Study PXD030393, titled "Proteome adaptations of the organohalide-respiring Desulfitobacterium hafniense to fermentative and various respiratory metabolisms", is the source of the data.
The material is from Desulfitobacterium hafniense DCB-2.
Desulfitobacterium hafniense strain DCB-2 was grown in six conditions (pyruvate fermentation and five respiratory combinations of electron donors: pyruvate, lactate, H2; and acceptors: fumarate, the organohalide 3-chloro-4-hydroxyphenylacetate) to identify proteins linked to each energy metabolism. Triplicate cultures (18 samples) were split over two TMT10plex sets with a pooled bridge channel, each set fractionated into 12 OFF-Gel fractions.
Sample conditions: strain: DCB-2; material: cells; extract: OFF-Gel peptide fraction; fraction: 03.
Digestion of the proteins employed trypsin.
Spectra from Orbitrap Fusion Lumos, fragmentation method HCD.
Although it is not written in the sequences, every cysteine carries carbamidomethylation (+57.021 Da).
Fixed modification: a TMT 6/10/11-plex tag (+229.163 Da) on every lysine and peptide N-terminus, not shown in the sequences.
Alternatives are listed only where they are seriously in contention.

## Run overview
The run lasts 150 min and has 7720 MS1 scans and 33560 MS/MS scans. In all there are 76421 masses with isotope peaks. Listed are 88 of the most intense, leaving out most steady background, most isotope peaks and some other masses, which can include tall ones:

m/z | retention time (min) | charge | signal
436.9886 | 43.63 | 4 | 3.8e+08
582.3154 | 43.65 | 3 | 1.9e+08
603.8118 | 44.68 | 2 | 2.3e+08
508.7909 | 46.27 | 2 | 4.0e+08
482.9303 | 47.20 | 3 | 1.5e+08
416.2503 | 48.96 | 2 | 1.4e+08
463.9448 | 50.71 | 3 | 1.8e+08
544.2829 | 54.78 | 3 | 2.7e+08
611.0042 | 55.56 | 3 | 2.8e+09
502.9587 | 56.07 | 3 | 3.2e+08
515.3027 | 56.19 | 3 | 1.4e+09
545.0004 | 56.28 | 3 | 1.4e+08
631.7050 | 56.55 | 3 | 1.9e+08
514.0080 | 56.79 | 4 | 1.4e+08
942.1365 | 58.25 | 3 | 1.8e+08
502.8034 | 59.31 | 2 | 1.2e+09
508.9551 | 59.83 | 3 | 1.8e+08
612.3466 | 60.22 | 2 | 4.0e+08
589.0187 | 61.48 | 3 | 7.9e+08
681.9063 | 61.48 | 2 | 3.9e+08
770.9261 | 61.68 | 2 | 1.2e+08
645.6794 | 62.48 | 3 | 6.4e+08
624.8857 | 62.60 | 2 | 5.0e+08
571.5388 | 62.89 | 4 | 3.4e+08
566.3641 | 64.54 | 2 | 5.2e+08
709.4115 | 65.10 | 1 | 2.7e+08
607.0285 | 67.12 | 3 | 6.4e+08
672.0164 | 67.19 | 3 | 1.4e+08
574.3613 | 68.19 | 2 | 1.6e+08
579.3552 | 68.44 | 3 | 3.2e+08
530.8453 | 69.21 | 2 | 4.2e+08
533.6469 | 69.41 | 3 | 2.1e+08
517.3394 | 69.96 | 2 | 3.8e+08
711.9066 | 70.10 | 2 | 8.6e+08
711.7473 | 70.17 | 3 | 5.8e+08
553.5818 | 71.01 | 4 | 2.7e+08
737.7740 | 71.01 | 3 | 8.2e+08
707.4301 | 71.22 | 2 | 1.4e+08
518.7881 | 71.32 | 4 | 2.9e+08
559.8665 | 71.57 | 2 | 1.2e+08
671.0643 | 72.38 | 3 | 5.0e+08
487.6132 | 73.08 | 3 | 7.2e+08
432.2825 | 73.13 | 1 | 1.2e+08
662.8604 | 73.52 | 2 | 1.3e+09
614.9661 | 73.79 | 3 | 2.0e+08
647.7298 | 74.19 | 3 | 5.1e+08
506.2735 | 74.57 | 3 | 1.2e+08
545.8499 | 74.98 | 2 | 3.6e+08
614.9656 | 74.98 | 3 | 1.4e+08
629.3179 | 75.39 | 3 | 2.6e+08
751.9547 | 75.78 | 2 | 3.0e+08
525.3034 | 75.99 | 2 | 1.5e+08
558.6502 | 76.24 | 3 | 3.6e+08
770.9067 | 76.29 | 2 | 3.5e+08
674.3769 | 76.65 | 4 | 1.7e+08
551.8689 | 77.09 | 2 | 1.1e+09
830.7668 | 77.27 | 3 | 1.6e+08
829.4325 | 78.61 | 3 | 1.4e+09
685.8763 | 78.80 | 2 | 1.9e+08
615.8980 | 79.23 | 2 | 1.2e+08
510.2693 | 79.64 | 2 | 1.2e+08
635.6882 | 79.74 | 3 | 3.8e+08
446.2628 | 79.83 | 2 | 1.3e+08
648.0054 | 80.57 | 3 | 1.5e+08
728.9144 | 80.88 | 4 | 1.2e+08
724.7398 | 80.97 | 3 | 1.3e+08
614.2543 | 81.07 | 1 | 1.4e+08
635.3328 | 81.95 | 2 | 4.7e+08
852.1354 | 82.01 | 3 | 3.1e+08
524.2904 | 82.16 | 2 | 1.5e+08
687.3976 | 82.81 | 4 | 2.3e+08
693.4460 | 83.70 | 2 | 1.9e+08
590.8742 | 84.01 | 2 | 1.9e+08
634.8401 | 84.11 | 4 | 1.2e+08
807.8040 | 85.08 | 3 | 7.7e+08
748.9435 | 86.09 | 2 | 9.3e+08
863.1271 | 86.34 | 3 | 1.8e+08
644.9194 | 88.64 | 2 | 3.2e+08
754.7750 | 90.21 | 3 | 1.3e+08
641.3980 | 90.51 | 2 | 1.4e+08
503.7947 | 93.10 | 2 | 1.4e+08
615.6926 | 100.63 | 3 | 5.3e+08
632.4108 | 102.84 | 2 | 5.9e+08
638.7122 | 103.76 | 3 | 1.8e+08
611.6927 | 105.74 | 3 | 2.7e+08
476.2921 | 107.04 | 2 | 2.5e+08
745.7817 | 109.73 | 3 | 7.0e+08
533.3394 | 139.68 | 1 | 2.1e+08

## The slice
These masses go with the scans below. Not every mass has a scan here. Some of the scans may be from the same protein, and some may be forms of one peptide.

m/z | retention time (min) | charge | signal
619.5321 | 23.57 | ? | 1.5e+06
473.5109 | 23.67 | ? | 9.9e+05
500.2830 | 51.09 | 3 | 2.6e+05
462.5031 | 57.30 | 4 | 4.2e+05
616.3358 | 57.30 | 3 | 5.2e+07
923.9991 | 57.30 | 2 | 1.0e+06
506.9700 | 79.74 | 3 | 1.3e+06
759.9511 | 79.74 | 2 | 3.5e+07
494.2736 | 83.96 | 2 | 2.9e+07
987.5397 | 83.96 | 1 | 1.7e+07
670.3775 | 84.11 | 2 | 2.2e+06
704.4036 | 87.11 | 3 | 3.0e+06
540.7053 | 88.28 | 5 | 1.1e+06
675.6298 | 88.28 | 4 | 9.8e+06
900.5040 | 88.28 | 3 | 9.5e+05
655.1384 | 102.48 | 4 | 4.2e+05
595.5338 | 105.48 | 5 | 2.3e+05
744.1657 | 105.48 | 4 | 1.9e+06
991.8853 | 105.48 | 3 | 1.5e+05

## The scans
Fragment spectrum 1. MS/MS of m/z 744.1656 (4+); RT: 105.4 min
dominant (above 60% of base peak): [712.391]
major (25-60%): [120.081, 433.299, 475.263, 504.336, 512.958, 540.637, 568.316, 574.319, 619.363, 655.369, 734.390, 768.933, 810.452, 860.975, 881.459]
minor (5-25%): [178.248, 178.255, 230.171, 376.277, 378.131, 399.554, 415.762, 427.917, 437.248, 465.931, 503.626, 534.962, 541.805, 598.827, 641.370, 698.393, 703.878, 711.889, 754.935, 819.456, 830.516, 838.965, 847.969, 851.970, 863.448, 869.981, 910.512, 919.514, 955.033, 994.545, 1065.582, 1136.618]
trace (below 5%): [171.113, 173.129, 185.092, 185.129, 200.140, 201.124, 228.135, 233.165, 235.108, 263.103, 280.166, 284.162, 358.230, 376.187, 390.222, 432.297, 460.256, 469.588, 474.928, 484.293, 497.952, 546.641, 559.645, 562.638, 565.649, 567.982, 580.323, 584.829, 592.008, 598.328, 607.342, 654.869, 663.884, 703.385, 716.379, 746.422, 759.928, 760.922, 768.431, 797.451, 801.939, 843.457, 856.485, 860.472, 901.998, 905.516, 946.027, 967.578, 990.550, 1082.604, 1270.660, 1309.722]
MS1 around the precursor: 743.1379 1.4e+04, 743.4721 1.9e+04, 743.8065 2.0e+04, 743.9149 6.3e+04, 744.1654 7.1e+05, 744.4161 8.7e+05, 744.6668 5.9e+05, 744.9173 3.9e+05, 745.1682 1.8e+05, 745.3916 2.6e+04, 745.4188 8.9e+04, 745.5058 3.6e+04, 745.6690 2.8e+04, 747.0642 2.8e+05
Ions assigned: 376.277: y1, 433.299: y2, 504.336: y3, 619.363: y4, 734.390: y5, 881.459: y6, 994.545: y7, 1065.582: y8, 1136.618: y9, 358.230: b1, 830.516: b3, 415.762: b3²⁺, 967.578: b4, 484.293: b4²⁺, 1082.604: b5, 541.805: b5²⁺, 598.827: b6²⁺, 399.554: b6³⁺, 1309.722: b7, 655.369: b7²⁺, 437.248: b7³⁺, 712.391: b8²⁺, 475.263: b8³⁺, 768.933: b9²⁺, 512.958: b9³⁺, 819.456: b10²⁺, 546.641: b10³⁺, 869.981: b11²⁺, 580.323: b11³⁺, 919.514: b12²⁺, 955.033: b13²⁺, 990.550: b14²⁺, 698.393: b15³⁺, 716.379: y5-H2O, 863.448: y6-H2O, 703.385: b8-H2O²⁺, 703.878: b8-NH3²⁺, 759.928: b9-H2O²⁺, 810.452: b10-H2O²⁺, 860.975: b11-H2O²⁺, 910.512: b12-H2O²⁺, 946.027: b13-H2O²⁺, 171.113: int(VA), 173.129: int(TV-CO), 185.129: int(AL), 200.140: int(NL-CO), 201.124: int(TV), 228.135: int(NL), 235.108: int(FD-CO), 263.103: int(FD), 376.187: int(LFD), 378.131: int(FDD), 120.081: imm. F, 230.171: tag ion
Top hit: QKDHDNLNITTVAALFDDAGK (confidence 99%)

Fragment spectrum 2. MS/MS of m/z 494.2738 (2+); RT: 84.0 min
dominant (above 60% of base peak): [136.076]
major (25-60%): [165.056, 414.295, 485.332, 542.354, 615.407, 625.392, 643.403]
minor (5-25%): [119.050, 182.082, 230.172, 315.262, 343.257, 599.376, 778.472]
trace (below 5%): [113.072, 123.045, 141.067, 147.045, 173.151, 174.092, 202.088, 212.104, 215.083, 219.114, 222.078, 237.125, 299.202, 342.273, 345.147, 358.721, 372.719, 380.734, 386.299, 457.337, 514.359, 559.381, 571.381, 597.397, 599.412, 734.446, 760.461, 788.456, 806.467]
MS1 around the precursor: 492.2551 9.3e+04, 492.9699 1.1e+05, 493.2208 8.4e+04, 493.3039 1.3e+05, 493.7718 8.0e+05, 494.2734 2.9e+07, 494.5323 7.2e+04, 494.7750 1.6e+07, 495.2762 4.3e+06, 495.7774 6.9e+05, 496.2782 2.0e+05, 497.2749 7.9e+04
Ions assigned: 182.082: y1, 345.147: y2, 343.257: b1, 414.295: b2, 485.332: b3, 542.354: b4, 643.403: b5, 806.467: b6, 625.392: b5-H2O, 788.456: b6-H2O, 315.262: a1, 386.299: a2, 457.337: a3, 514.359: a4, 615.407: a5, 778.472: a6, 136.076: imm. Y, 230.172: tag ion
Top hit: IAAGTYY (confidence 99%)

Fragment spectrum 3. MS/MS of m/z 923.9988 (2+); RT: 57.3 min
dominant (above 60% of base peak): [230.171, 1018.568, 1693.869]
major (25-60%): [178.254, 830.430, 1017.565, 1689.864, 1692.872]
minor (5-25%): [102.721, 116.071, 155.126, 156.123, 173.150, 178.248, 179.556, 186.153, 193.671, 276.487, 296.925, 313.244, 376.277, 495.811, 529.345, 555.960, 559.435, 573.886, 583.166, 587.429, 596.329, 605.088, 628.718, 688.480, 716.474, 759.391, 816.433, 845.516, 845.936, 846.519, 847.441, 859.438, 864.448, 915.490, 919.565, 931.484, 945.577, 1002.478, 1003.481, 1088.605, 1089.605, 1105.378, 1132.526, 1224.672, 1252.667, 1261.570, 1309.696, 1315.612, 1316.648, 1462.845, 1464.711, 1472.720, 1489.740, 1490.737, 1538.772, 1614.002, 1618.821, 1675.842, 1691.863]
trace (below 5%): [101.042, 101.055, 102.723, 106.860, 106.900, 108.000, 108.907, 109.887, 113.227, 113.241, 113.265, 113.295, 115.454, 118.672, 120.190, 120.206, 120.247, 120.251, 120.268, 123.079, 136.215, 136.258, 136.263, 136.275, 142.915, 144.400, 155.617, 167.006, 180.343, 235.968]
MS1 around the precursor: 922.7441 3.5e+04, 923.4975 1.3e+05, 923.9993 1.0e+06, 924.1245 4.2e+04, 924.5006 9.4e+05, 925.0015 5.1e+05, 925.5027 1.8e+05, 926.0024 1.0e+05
Ions assigned: 376.277: y1, 596.329: y3, 759.391: y4, 830.430: y5, 1002.478: y7, 587.429: b1, 716.474: b2, 845.516: b3, 1017.565: b5, 1088.605: b6, 559.435: a1, 688.480: a2, 915.490: precursor-NH3²⁺, 230.171: tag ion, 846.519: b3+i
Top hit: KEEGDAYGM[Dioxidation]K (confidence 90%)

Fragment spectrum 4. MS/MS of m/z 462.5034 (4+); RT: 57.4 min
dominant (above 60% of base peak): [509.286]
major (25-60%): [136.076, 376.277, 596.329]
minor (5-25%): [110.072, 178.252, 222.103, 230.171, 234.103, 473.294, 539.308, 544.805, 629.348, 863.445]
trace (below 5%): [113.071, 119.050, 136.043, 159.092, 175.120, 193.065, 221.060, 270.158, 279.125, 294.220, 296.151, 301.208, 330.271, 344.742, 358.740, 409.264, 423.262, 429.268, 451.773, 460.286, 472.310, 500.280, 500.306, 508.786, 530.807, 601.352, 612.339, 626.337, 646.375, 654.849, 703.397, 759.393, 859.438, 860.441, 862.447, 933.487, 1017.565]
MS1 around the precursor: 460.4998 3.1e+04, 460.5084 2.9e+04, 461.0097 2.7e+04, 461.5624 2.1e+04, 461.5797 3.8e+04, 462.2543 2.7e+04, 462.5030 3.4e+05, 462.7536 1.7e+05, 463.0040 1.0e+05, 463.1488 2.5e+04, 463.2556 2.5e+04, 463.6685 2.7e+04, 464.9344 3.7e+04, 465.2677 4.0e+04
Same neutral mass as scan 3, at another charge and at about the same time. Recurring here: that scan's b5, y1, y3 and y4.
Ions assigned: 376.277: y1, 539.308: y2, 270.158: y2²⁺, 596.329: y3, 759.393: y4, 294.220: b1²⁺, 358.740: b2²⁺, 423.262: b3²⁺, 451.773: b4²⁺, 1017.565: b5, 509.286: b5²⁺, 544.805: b6²⁺, 626.337: b7²⁺, 654.849: b8²⁺, 500.280: b5-H2O²⁺, 193.065: int(GM[Dioxidation]-CO), 221.060: int(GM[Dioxidation]), 136.076: imm. Y, 230.171: tag ion
Top hit: KEEGDAYGM[Dioxidation]K (confidence 90%)

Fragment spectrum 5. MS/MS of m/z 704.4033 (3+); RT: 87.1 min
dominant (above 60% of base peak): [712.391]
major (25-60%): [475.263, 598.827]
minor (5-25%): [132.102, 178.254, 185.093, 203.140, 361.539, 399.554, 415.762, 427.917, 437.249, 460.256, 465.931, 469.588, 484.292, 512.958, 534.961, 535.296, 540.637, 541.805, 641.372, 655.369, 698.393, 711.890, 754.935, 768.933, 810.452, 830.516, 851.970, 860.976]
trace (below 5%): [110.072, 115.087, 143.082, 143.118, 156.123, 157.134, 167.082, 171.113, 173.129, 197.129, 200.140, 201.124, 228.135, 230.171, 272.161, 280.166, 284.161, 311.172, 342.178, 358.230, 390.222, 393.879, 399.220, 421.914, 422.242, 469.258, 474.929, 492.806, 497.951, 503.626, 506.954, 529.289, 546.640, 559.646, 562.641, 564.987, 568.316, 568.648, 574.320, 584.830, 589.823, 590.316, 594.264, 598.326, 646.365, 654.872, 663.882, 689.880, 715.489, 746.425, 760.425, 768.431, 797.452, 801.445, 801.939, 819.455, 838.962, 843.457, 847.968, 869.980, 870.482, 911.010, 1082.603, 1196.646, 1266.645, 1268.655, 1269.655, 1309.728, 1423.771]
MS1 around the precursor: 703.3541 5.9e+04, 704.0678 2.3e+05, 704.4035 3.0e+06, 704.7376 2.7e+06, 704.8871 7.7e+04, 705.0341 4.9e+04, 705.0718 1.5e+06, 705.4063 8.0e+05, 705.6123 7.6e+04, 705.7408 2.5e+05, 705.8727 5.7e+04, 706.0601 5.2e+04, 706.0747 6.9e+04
Relative to scan 1, this peptide measures about 862.45 Da lighter. The peaks in common include scan 1's b5²⁺, b6²⁺, b7, b7²⁺, b8²⁺, b9²⁺, b10²⁺ and b11²⁺. Moved by the same mass: that scan's y7 to 132.102 (y1 here), y8 to 203.140 (y2 here).
Ions assigned: 132.102: y1, 203.140: y2, 358.230: b1, 715.489: b2, 830.516: b3, 415.762: b3²⁺, 484.292: b4²⁺, 1082.603: b5, 541.805: b5²⁺, 1196.646: b6, 598.827: b6²⁺, 1309.728: b7, 655.369: b7²⁺, 1423.771: b8, 712.391: b8²⁺, 768.933: b9²⁺, 819.455: b10²⁺, 869.980: b11²⁺, 589.823: b6-H2O²⁺, 590.316: b6-NH3²⁺, 646.365: b7-H2O²⁺, 760.425: b9-NH3²⁺, 810.452: b10-H2O²⁺, 860.976: b11-H2O²⁺, 911.010: b12-NH3²⁺, 698.393: precursor-H2O³⁺, 115.087: int(AA-CO), 143.082: int(AA), 143.118: int(VA-CO), 171.113: int(VA), 173.129: int(TV-CO), 200.140: int(NL-CO), 201.124: int(TV), 228.135: int(NL), 272.161: int(TVA), 342.178: int(NLN), 110.072: imm. H, 230.171: tag ion, 870.482: b11²⁺+i
Top hit: QKDHDNLNITTVAAL (confidence 99%)

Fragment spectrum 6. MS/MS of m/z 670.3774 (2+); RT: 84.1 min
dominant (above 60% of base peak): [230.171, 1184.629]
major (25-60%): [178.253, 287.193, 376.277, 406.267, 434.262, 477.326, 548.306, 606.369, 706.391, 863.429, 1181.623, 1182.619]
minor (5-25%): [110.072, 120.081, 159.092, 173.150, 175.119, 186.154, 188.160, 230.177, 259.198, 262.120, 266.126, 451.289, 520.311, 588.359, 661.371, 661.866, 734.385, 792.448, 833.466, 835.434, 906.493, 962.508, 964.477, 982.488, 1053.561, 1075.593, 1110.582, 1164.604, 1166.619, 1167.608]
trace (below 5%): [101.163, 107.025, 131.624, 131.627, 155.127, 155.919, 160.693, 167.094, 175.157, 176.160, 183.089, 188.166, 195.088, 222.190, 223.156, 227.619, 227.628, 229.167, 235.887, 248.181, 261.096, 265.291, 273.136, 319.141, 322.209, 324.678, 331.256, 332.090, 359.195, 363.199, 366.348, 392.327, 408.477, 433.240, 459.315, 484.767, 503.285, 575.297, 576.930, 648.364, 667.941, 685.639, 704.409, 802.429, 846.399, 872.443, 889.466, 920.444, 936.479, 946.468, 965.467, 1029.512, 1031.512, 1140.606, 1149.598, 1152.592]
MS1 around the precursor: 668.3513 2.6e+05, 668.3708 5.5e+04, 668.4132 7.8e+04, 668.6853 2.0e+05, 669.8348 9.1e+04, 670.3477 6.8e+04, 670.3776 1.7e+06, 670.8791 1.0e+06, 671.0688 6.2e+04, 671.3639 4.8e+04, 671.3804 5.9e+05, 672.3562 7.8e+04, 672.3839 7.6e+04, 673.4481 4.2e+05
Ions assigned: 376.277: y1, 477.326: y2, 606.369: y3, 792.448: y4, 906.493: y5, 1053.561: y6, 287.193: b1, 434.262: b2, 548.306: b3, 734.385: b4, 863.429: b5, 964.477: b6, 459.315: y2-H2O, 588.359: y3-H2O, 889.466: y5-NH3, 846.399: b5-NH3, 946.468: b6-H2O, 259.198: a1, 406.267: a2, 520.311: a3, 706.391: a4, 835.434: a5, 936.479: a6, 661.371: precursor-H2O²⁺, 661.866: precursor-NH3²⁺, 262.120: int(FN), 120.081: imm. F, 159.092: imm. W, 230.171: tag ion
Top hit: GFNWETK (confidence 99%)

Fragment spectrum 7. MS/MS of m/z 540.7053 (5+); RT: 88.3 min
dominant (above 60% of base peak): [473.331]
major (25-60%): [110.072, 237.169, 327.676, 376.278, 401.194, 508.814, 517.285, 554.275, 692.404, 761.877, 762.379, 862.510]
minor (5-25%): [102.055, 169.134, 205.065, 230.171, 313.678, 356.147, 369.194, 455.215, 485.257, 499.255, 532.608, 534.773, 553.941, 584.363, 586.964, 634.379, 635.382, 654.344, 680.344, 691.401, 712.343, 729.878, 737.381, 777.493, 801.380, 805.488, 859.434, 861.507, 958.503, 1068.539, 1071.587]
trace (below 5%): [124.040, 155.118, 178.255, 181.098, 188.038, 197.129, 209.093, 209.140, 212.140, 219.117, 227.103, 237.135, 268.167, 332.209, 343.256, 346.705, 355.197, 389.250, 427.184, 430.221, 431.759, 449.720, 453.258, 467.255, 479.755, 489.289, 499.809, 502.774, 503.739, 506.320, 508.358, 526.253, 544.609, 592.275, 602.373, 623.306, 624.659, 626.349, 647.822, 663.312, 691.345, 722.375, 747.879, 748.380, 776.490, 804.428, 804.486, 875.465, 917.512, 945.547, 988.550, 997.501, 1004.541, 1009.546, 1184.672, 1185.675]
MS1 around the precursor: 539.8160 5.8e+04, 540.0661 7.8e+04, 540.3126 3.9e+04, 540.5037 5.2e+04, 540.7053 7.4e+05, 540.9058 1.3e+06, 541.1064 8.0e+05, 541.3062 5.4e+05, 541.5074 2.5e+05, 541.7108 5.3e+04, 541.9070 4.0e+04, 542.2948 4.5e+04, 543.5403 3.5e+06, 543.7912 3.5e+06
Ions assigned: 376.278: y1, 473.331: y2, 237.169: y2²⁺, 602.373: y3, 517.285: b3, 654.344: b4, 327.676: b4²⁺, 801.380: b5, 401.194: b5²⁺, 449.720: b6²⁺, 997.501: b7, 499.255: b7²⁺, 1068.539: b8, 534.773: b8²⁺, 647.822: b10²⁺, 712.343: b11²⁺, 761.877: b12²⁺, 553.941: b13³⁺, 586.964: b14³⁺, 624.659: b15³⁺, 584.363: y3-H2O, 737.381: b5-CH4SO, 1004.541: b8-CH4SO, 489.289: a3, 626.349: a4, 169.134: int(PV-CO), 197.129: int(PV), 209.093: int(PE-H2O), 209.140: int(VH-CO), 227.103: int(PE), 237.135: int(VH), 268.167: int(PVA), 356.147: int(PEE), 427.184: int(APEE), 455.215: int(PEEV), 592.275: int(PEEVH), 623.306: int(PVAPEE), 691.345: int(PEEVHV), 102.055: imm. E, 110.072: imm. H, 230.171: tag ion, 554.275: b13³⁺+i, 762.379: b12²⁺+i
Top hit: GTEHM[Oxidation]PVAPEEVHVLLIEPK (confidence 99%)

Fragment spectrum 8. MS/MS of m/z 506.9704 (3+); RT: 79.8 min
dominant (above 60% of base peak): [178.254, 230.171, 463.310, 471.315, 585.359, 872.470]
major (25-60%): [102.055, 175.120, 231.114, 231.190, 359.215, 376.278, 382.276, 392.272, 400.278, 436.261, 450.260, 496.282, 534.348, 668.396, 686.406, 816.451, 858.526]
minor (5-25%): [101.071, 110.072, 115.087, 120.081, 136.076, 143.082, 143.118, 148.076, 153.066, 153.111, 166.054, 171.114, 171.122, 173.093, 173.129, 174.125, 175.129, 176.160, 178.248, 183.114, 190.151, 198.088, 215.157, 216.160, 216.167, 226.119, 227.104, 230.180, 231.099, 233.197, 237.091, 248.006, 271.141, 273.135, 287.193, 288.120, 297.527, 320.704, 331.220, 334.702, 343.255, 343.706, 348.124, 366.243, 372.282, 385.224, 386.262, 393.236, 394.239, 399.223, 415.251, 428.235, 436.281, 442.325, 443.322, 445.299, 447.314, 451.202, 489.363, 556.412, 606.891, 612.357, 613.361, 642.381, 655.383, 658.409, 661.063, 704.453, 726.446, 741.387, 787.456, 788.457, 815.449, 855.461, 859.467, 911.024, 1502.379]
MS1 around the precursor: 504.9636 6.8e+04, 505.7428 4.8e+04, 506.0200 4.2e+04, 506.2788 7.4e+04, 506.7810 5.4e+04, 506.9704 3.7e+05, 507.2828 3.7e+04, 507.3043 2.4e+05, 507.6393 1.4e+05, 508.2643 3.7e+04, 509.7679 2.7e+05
Ions assigned: 376.278: y1, 489.363: y2, 343.255: b1, 471.315: b2, 686.406: b4, 787.456: b5, 668.396: b4-H2O, 443.322: a2, 658.409: a4, 101.071: imm. Q, 102.055: imm. E, 230.171: tag ion
Top hit: LQSQTENLK (confidence 85%)

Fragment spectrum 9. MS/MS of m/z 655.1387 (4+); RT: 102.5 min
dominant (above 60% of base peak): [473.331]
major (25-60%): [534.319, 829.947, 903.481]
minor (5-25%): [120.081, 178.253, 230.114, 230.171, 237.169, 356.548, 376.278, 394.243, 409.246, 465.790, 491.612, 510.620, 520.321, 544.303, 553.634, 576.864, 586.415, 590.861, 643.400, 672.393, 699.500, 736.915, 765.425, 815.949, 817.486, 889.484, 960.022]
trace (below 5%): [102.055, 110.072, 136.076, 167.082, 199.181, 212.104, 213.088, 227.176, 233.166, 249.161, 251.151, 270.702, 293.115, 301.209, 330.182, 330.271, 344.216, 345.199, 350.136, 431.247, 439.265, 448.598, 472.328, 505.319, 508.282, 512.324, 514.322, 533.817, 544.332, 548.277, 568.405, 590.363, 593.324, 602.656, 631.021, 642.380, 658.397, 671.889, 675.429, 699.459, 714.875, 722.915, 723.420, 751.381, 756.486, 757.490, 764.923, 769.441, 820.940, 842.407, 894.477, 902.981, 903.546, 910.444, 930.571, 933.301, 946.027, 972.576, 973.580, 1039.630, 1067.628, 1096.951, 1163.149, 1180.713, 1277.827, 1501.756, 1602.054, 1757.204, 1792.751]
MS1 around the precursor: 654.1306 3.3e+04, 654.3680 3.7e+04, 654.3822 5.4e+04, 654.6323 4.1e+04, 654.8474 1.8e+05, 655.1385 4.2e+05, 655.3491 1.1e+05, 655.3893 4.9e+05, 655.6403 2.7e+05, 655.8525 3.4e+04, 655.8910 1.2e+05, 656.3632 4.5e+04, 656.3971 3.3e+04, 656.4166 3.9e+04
Ions assigned: 376.278: y1, 473.331: y2, 237.169: y2²⁺, 586.415: y3, 699.500: y4, 345.199: b1, 817.486: b3, 409.246: b3²⁺, 930.571: b4, 465.790: b4²⁺, 1067.628: b5, 534.319: b5²⁺, 356.548: b5³⁺, 1180.713: b6, 590.861: b6²⁺, 394.243: b6³⁺, 672.393: b7²⁺, 448.598: b7³⁺, 736.915: b8²⁺, 491.612: b8³⁺, 765.425: b9²⁺, 510.620: b9³⁺, 829.947: b10²⁺, 553.634: b10³⁺, 903.481: b11²⁺, 602.656: b11³⁺, 960.022: b12²⁺, 568.405: y3-H2O, 820.940: b10-H2O²⁺, 894.477: b11-H2O²⁺, 1039.630: a5, 199.181: int(II-CO), 227.176: int(II), 251.151: int(IH), 293.115: int(YE), 350.136: int(YEG), 102.055: imm. E, 110.072: imm. H, 120.081: imm. F, 136.076: imm. Y, 230.171: tag ion
Top hit: DKDIHLYEGEFIIIPK (confidence 99%)

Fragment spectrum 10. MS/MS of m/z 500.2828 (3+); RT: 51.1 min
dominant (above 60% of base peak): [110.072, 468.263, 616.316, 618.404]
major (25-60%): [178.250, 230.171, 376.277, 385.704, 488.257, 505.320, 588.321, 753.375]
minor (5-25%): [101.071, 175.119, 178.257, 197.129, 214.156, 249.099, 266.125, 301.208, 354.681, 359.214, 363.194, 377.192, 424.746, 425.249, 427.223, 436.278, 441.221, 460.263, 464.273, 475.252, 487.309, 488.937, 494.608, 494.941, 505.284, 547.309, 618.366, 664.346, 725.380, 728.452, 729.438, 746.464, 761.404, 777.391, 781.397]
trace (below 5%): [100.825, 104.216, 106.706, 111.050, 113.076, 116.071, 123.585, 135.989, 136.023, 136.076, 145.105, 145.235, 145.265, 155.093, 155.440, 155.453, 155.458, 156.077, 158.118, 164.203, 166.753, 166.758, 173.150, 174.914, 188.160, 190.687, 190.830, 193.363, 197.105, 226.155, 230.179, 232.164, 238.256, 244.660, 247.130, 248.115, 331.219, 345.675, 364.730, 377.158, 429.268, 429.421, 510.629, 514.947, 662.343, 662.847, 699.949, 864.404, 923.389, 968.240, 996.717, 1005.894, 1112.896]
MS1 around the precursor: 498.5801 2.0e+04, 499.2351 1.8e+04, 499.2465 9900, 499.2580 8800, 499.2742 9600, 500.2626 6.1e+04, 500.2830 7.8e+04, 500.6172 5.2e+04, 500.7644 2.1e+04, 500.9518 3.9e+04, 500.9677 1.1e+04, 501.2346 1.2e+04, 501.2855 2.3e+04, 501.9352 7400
Ions assigned: 376.277: y1, 505.320: y2, 618.404: y3, 746.464: y4, 359.214: b1, 488.257: b2, 616.316: b3, 753.375: b4, 377.192: b4²⁺, 441.221: b5²⁺, 487.309: y2-H2O, 728.452: y4-H2O, 729.438: y4-NH3, 364.730: y4-H2O²⁺, 864.404: b5-NH3, 331.219: a1, 460.263: a2, 588.321: a3, 725.380: a4, 494.608: precursor-NH3³⁺, 266.125: int(QH), 101.071: imm. Q, 110.072: imm. H, 230.171: tag ion
Top hit: EEQHQLEK (confidence 99%)

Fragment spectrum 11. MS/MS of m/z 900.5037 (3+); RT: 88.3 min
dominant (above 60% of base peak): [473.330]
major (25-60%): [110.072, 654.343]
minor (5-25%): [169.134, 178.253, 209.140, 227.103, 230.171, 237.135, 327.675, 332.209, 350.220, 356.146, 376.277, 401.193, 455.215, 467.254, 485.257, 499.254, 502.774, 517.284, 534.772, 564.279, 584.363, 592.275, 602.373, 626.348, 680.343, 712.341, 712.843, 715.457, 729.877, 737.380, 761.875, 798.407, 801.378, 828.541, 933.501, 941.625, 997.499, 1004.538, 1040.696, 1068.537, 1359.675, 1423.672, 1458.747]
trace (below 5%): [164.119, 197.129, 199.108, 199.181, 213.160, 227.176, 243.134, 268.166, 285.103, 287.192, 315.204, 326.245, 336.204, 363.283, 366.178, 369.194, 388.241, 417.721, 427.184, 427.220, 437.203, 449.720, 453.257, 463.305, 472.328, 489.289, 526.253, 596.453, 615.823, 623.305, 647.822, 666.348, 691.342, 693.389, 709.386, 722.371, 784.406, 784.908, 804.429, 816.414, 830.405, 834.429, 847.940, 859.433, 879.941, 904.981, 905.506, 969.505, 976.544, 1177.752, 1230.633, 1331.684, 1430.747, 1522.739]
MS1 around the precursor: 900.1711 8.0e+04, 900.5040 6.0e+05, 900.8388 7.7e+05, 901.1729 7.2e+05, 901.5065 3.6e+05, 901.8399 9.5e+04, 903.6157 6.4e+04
The same neutral mass as scan 7, at another charge and at about the same time. Shared peaks include scan 7's b8, b8²⁺, b10²⁺, b11²⁺, b12²⁺, y1, y2 and y3.
Ions assigned: 376.277: y1, 473.330: y2, 602.373: y3, 715.457: y4, 828.541: y5, 941.625: y6, 1040.696: y7, 1177.752: y8, 287.192: b1, 388.241: b2, 517.284: b3, 654.343: b4, 327.675: b4²⁺, 801.378: b5, 401.193: b5²⁺, 449.720: b6²⁺, 997.499: b7, 499.254: b7²⁺, 1068.537: b8, 534.772: b8²⁺, 647.822: b10²⁺, 1423.672: b11, 712.341: b11²⁺, 1522.739: b12, 761.875: b12²⁺, 830.405: b13²⁺, 879.941: b14²⁺, 584.363: y3-H2O, 737.380: b5-CH4SO, 834.429: b6-CH4SO, 933.501: b7-CH4SO, 1004.538: b8-CH4SO, 1230.633: b10-CH4SO, 1359.675: b11-CH4SO, 1458.747: b12-CH4SO, 489.289: a3, 626.348: a4, 969.505: a7, 169.134: int(PV-CO), 197.129: int(PV), 199.108: int(PE-CO), 199.181: int(LL-CO), 209.140: int(VH-CO), 213.160: int(VL), 227.103: int(PE), 227.176: int(LL), 237.135: int(VH), 243.134: int(IE), 268.166: int(PVA), 285.103: int(HM[Oxidation]), 326.245: int(VLL), 336.204: int(VHV), 350.220: int(HVL), 356.146: int(PEE), 366.178: int(EVH), 427.184: int(APEE), 455.215: int(PEEV), 463.305: int(HVLL), 592.275: int(PEEVH), 623.305: int(PVAPEE), 691.342: int(PEEVHV), 110.072: imm. H, 230.171: tag ion, 712.843: b11²⁺+i
Top hit: GTEHM[Oxidation]PVAPEEVHVLLIEPK (confidence 99%)

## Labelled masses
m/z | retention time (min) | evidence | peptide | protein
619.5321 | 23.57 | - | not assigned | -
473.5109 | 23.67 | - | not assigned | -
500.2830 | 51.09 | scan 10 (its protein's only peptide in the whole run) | EEQHQLEK | Uncharacterized protein (B8FV49) (rests on one peptide)
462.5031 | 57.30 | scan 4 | KEEGDAYGM[Dioxidation]K | Peptidoglycan-binding LysM (B8FSR2)
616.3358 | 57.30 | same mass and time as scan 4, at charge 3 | KEEGDAYGM[Dioxidation]K | Peptidoglycan-binding LysM (B8FSR2)
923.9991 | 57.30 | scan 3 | KEEGDAYGM[Dioxidation]K | Peptidoglycan-binding LysM (B8FSR2)
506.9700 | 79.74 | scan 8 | LQSQTENLK | -
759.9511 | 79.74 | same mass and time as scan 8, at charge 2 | LQSQTENLK | -
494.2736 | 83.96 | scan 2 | IAAGTYY | Peptidoglycan-binding LysM (B8FSR2)
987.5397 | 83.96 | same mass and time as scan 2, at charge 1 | IAAGTYY | Peptidoglycan-binding LysM (B8FSR2)
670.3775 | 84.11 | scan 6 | GFNWETK | Peptidoglycan-binding LysM (B8FSR2)
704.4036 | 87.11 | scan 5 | QKDHDNLNITTVAAL | Peptidoglycan-binding LysM (B8FSR2)
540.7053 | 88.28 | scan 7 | GTEHM[Oxidation]PVAPEEVHVLLIEPK | Cupin 2 conserved barrel domain protein (B8FXS9)
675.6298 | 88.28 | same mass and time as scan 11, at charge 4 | GTEHM[Oxidation]PVAPEEVHVLLIEPK | Cupin 2 conserved barrel domain protein (B8FXS9)
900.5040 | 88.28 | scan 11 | GTEHM[Oxidation]PVAPEEVHVLLIEPK | Cupin 2 conserved barrel domain protein (B8FXS9)
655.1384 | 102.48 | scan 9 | DKDIHLYEGEFIIIPK | Cupin 2 conserved barrel domain protein (B8FXS9)
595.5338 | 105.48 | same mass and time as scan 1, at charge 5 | QKDHDNLNITTVAALFDDAGK | Peptidoglycan-binding LysM (B8FSR2)
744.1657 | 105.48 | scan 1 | QKDHDNLNITTVAALFDDAGK | Peptidoglycan-binding LysM (B8FSR2)
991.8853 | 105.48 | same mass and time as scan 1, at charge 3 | QKDHDNLNITTVAALFDDAGK | Peptidoglycan-binding LysM (B8FSR2)

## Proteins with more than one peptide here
- Scans 1, 2, 3, 4, 5 and 6: 5 peptides of Peptidoglycan-binding LysM (Dhaf_2242, B8FSR2). These scans cover residues 64-70, 158-178 and 215-231 of its 334 residues.
- Scans 7, 9 and 11: 2 peptides of Cupin 2 conserved barrel domain protein (Dhaf_4683, B8FXS9). These scans cover residues 69-104 of its 124 residues.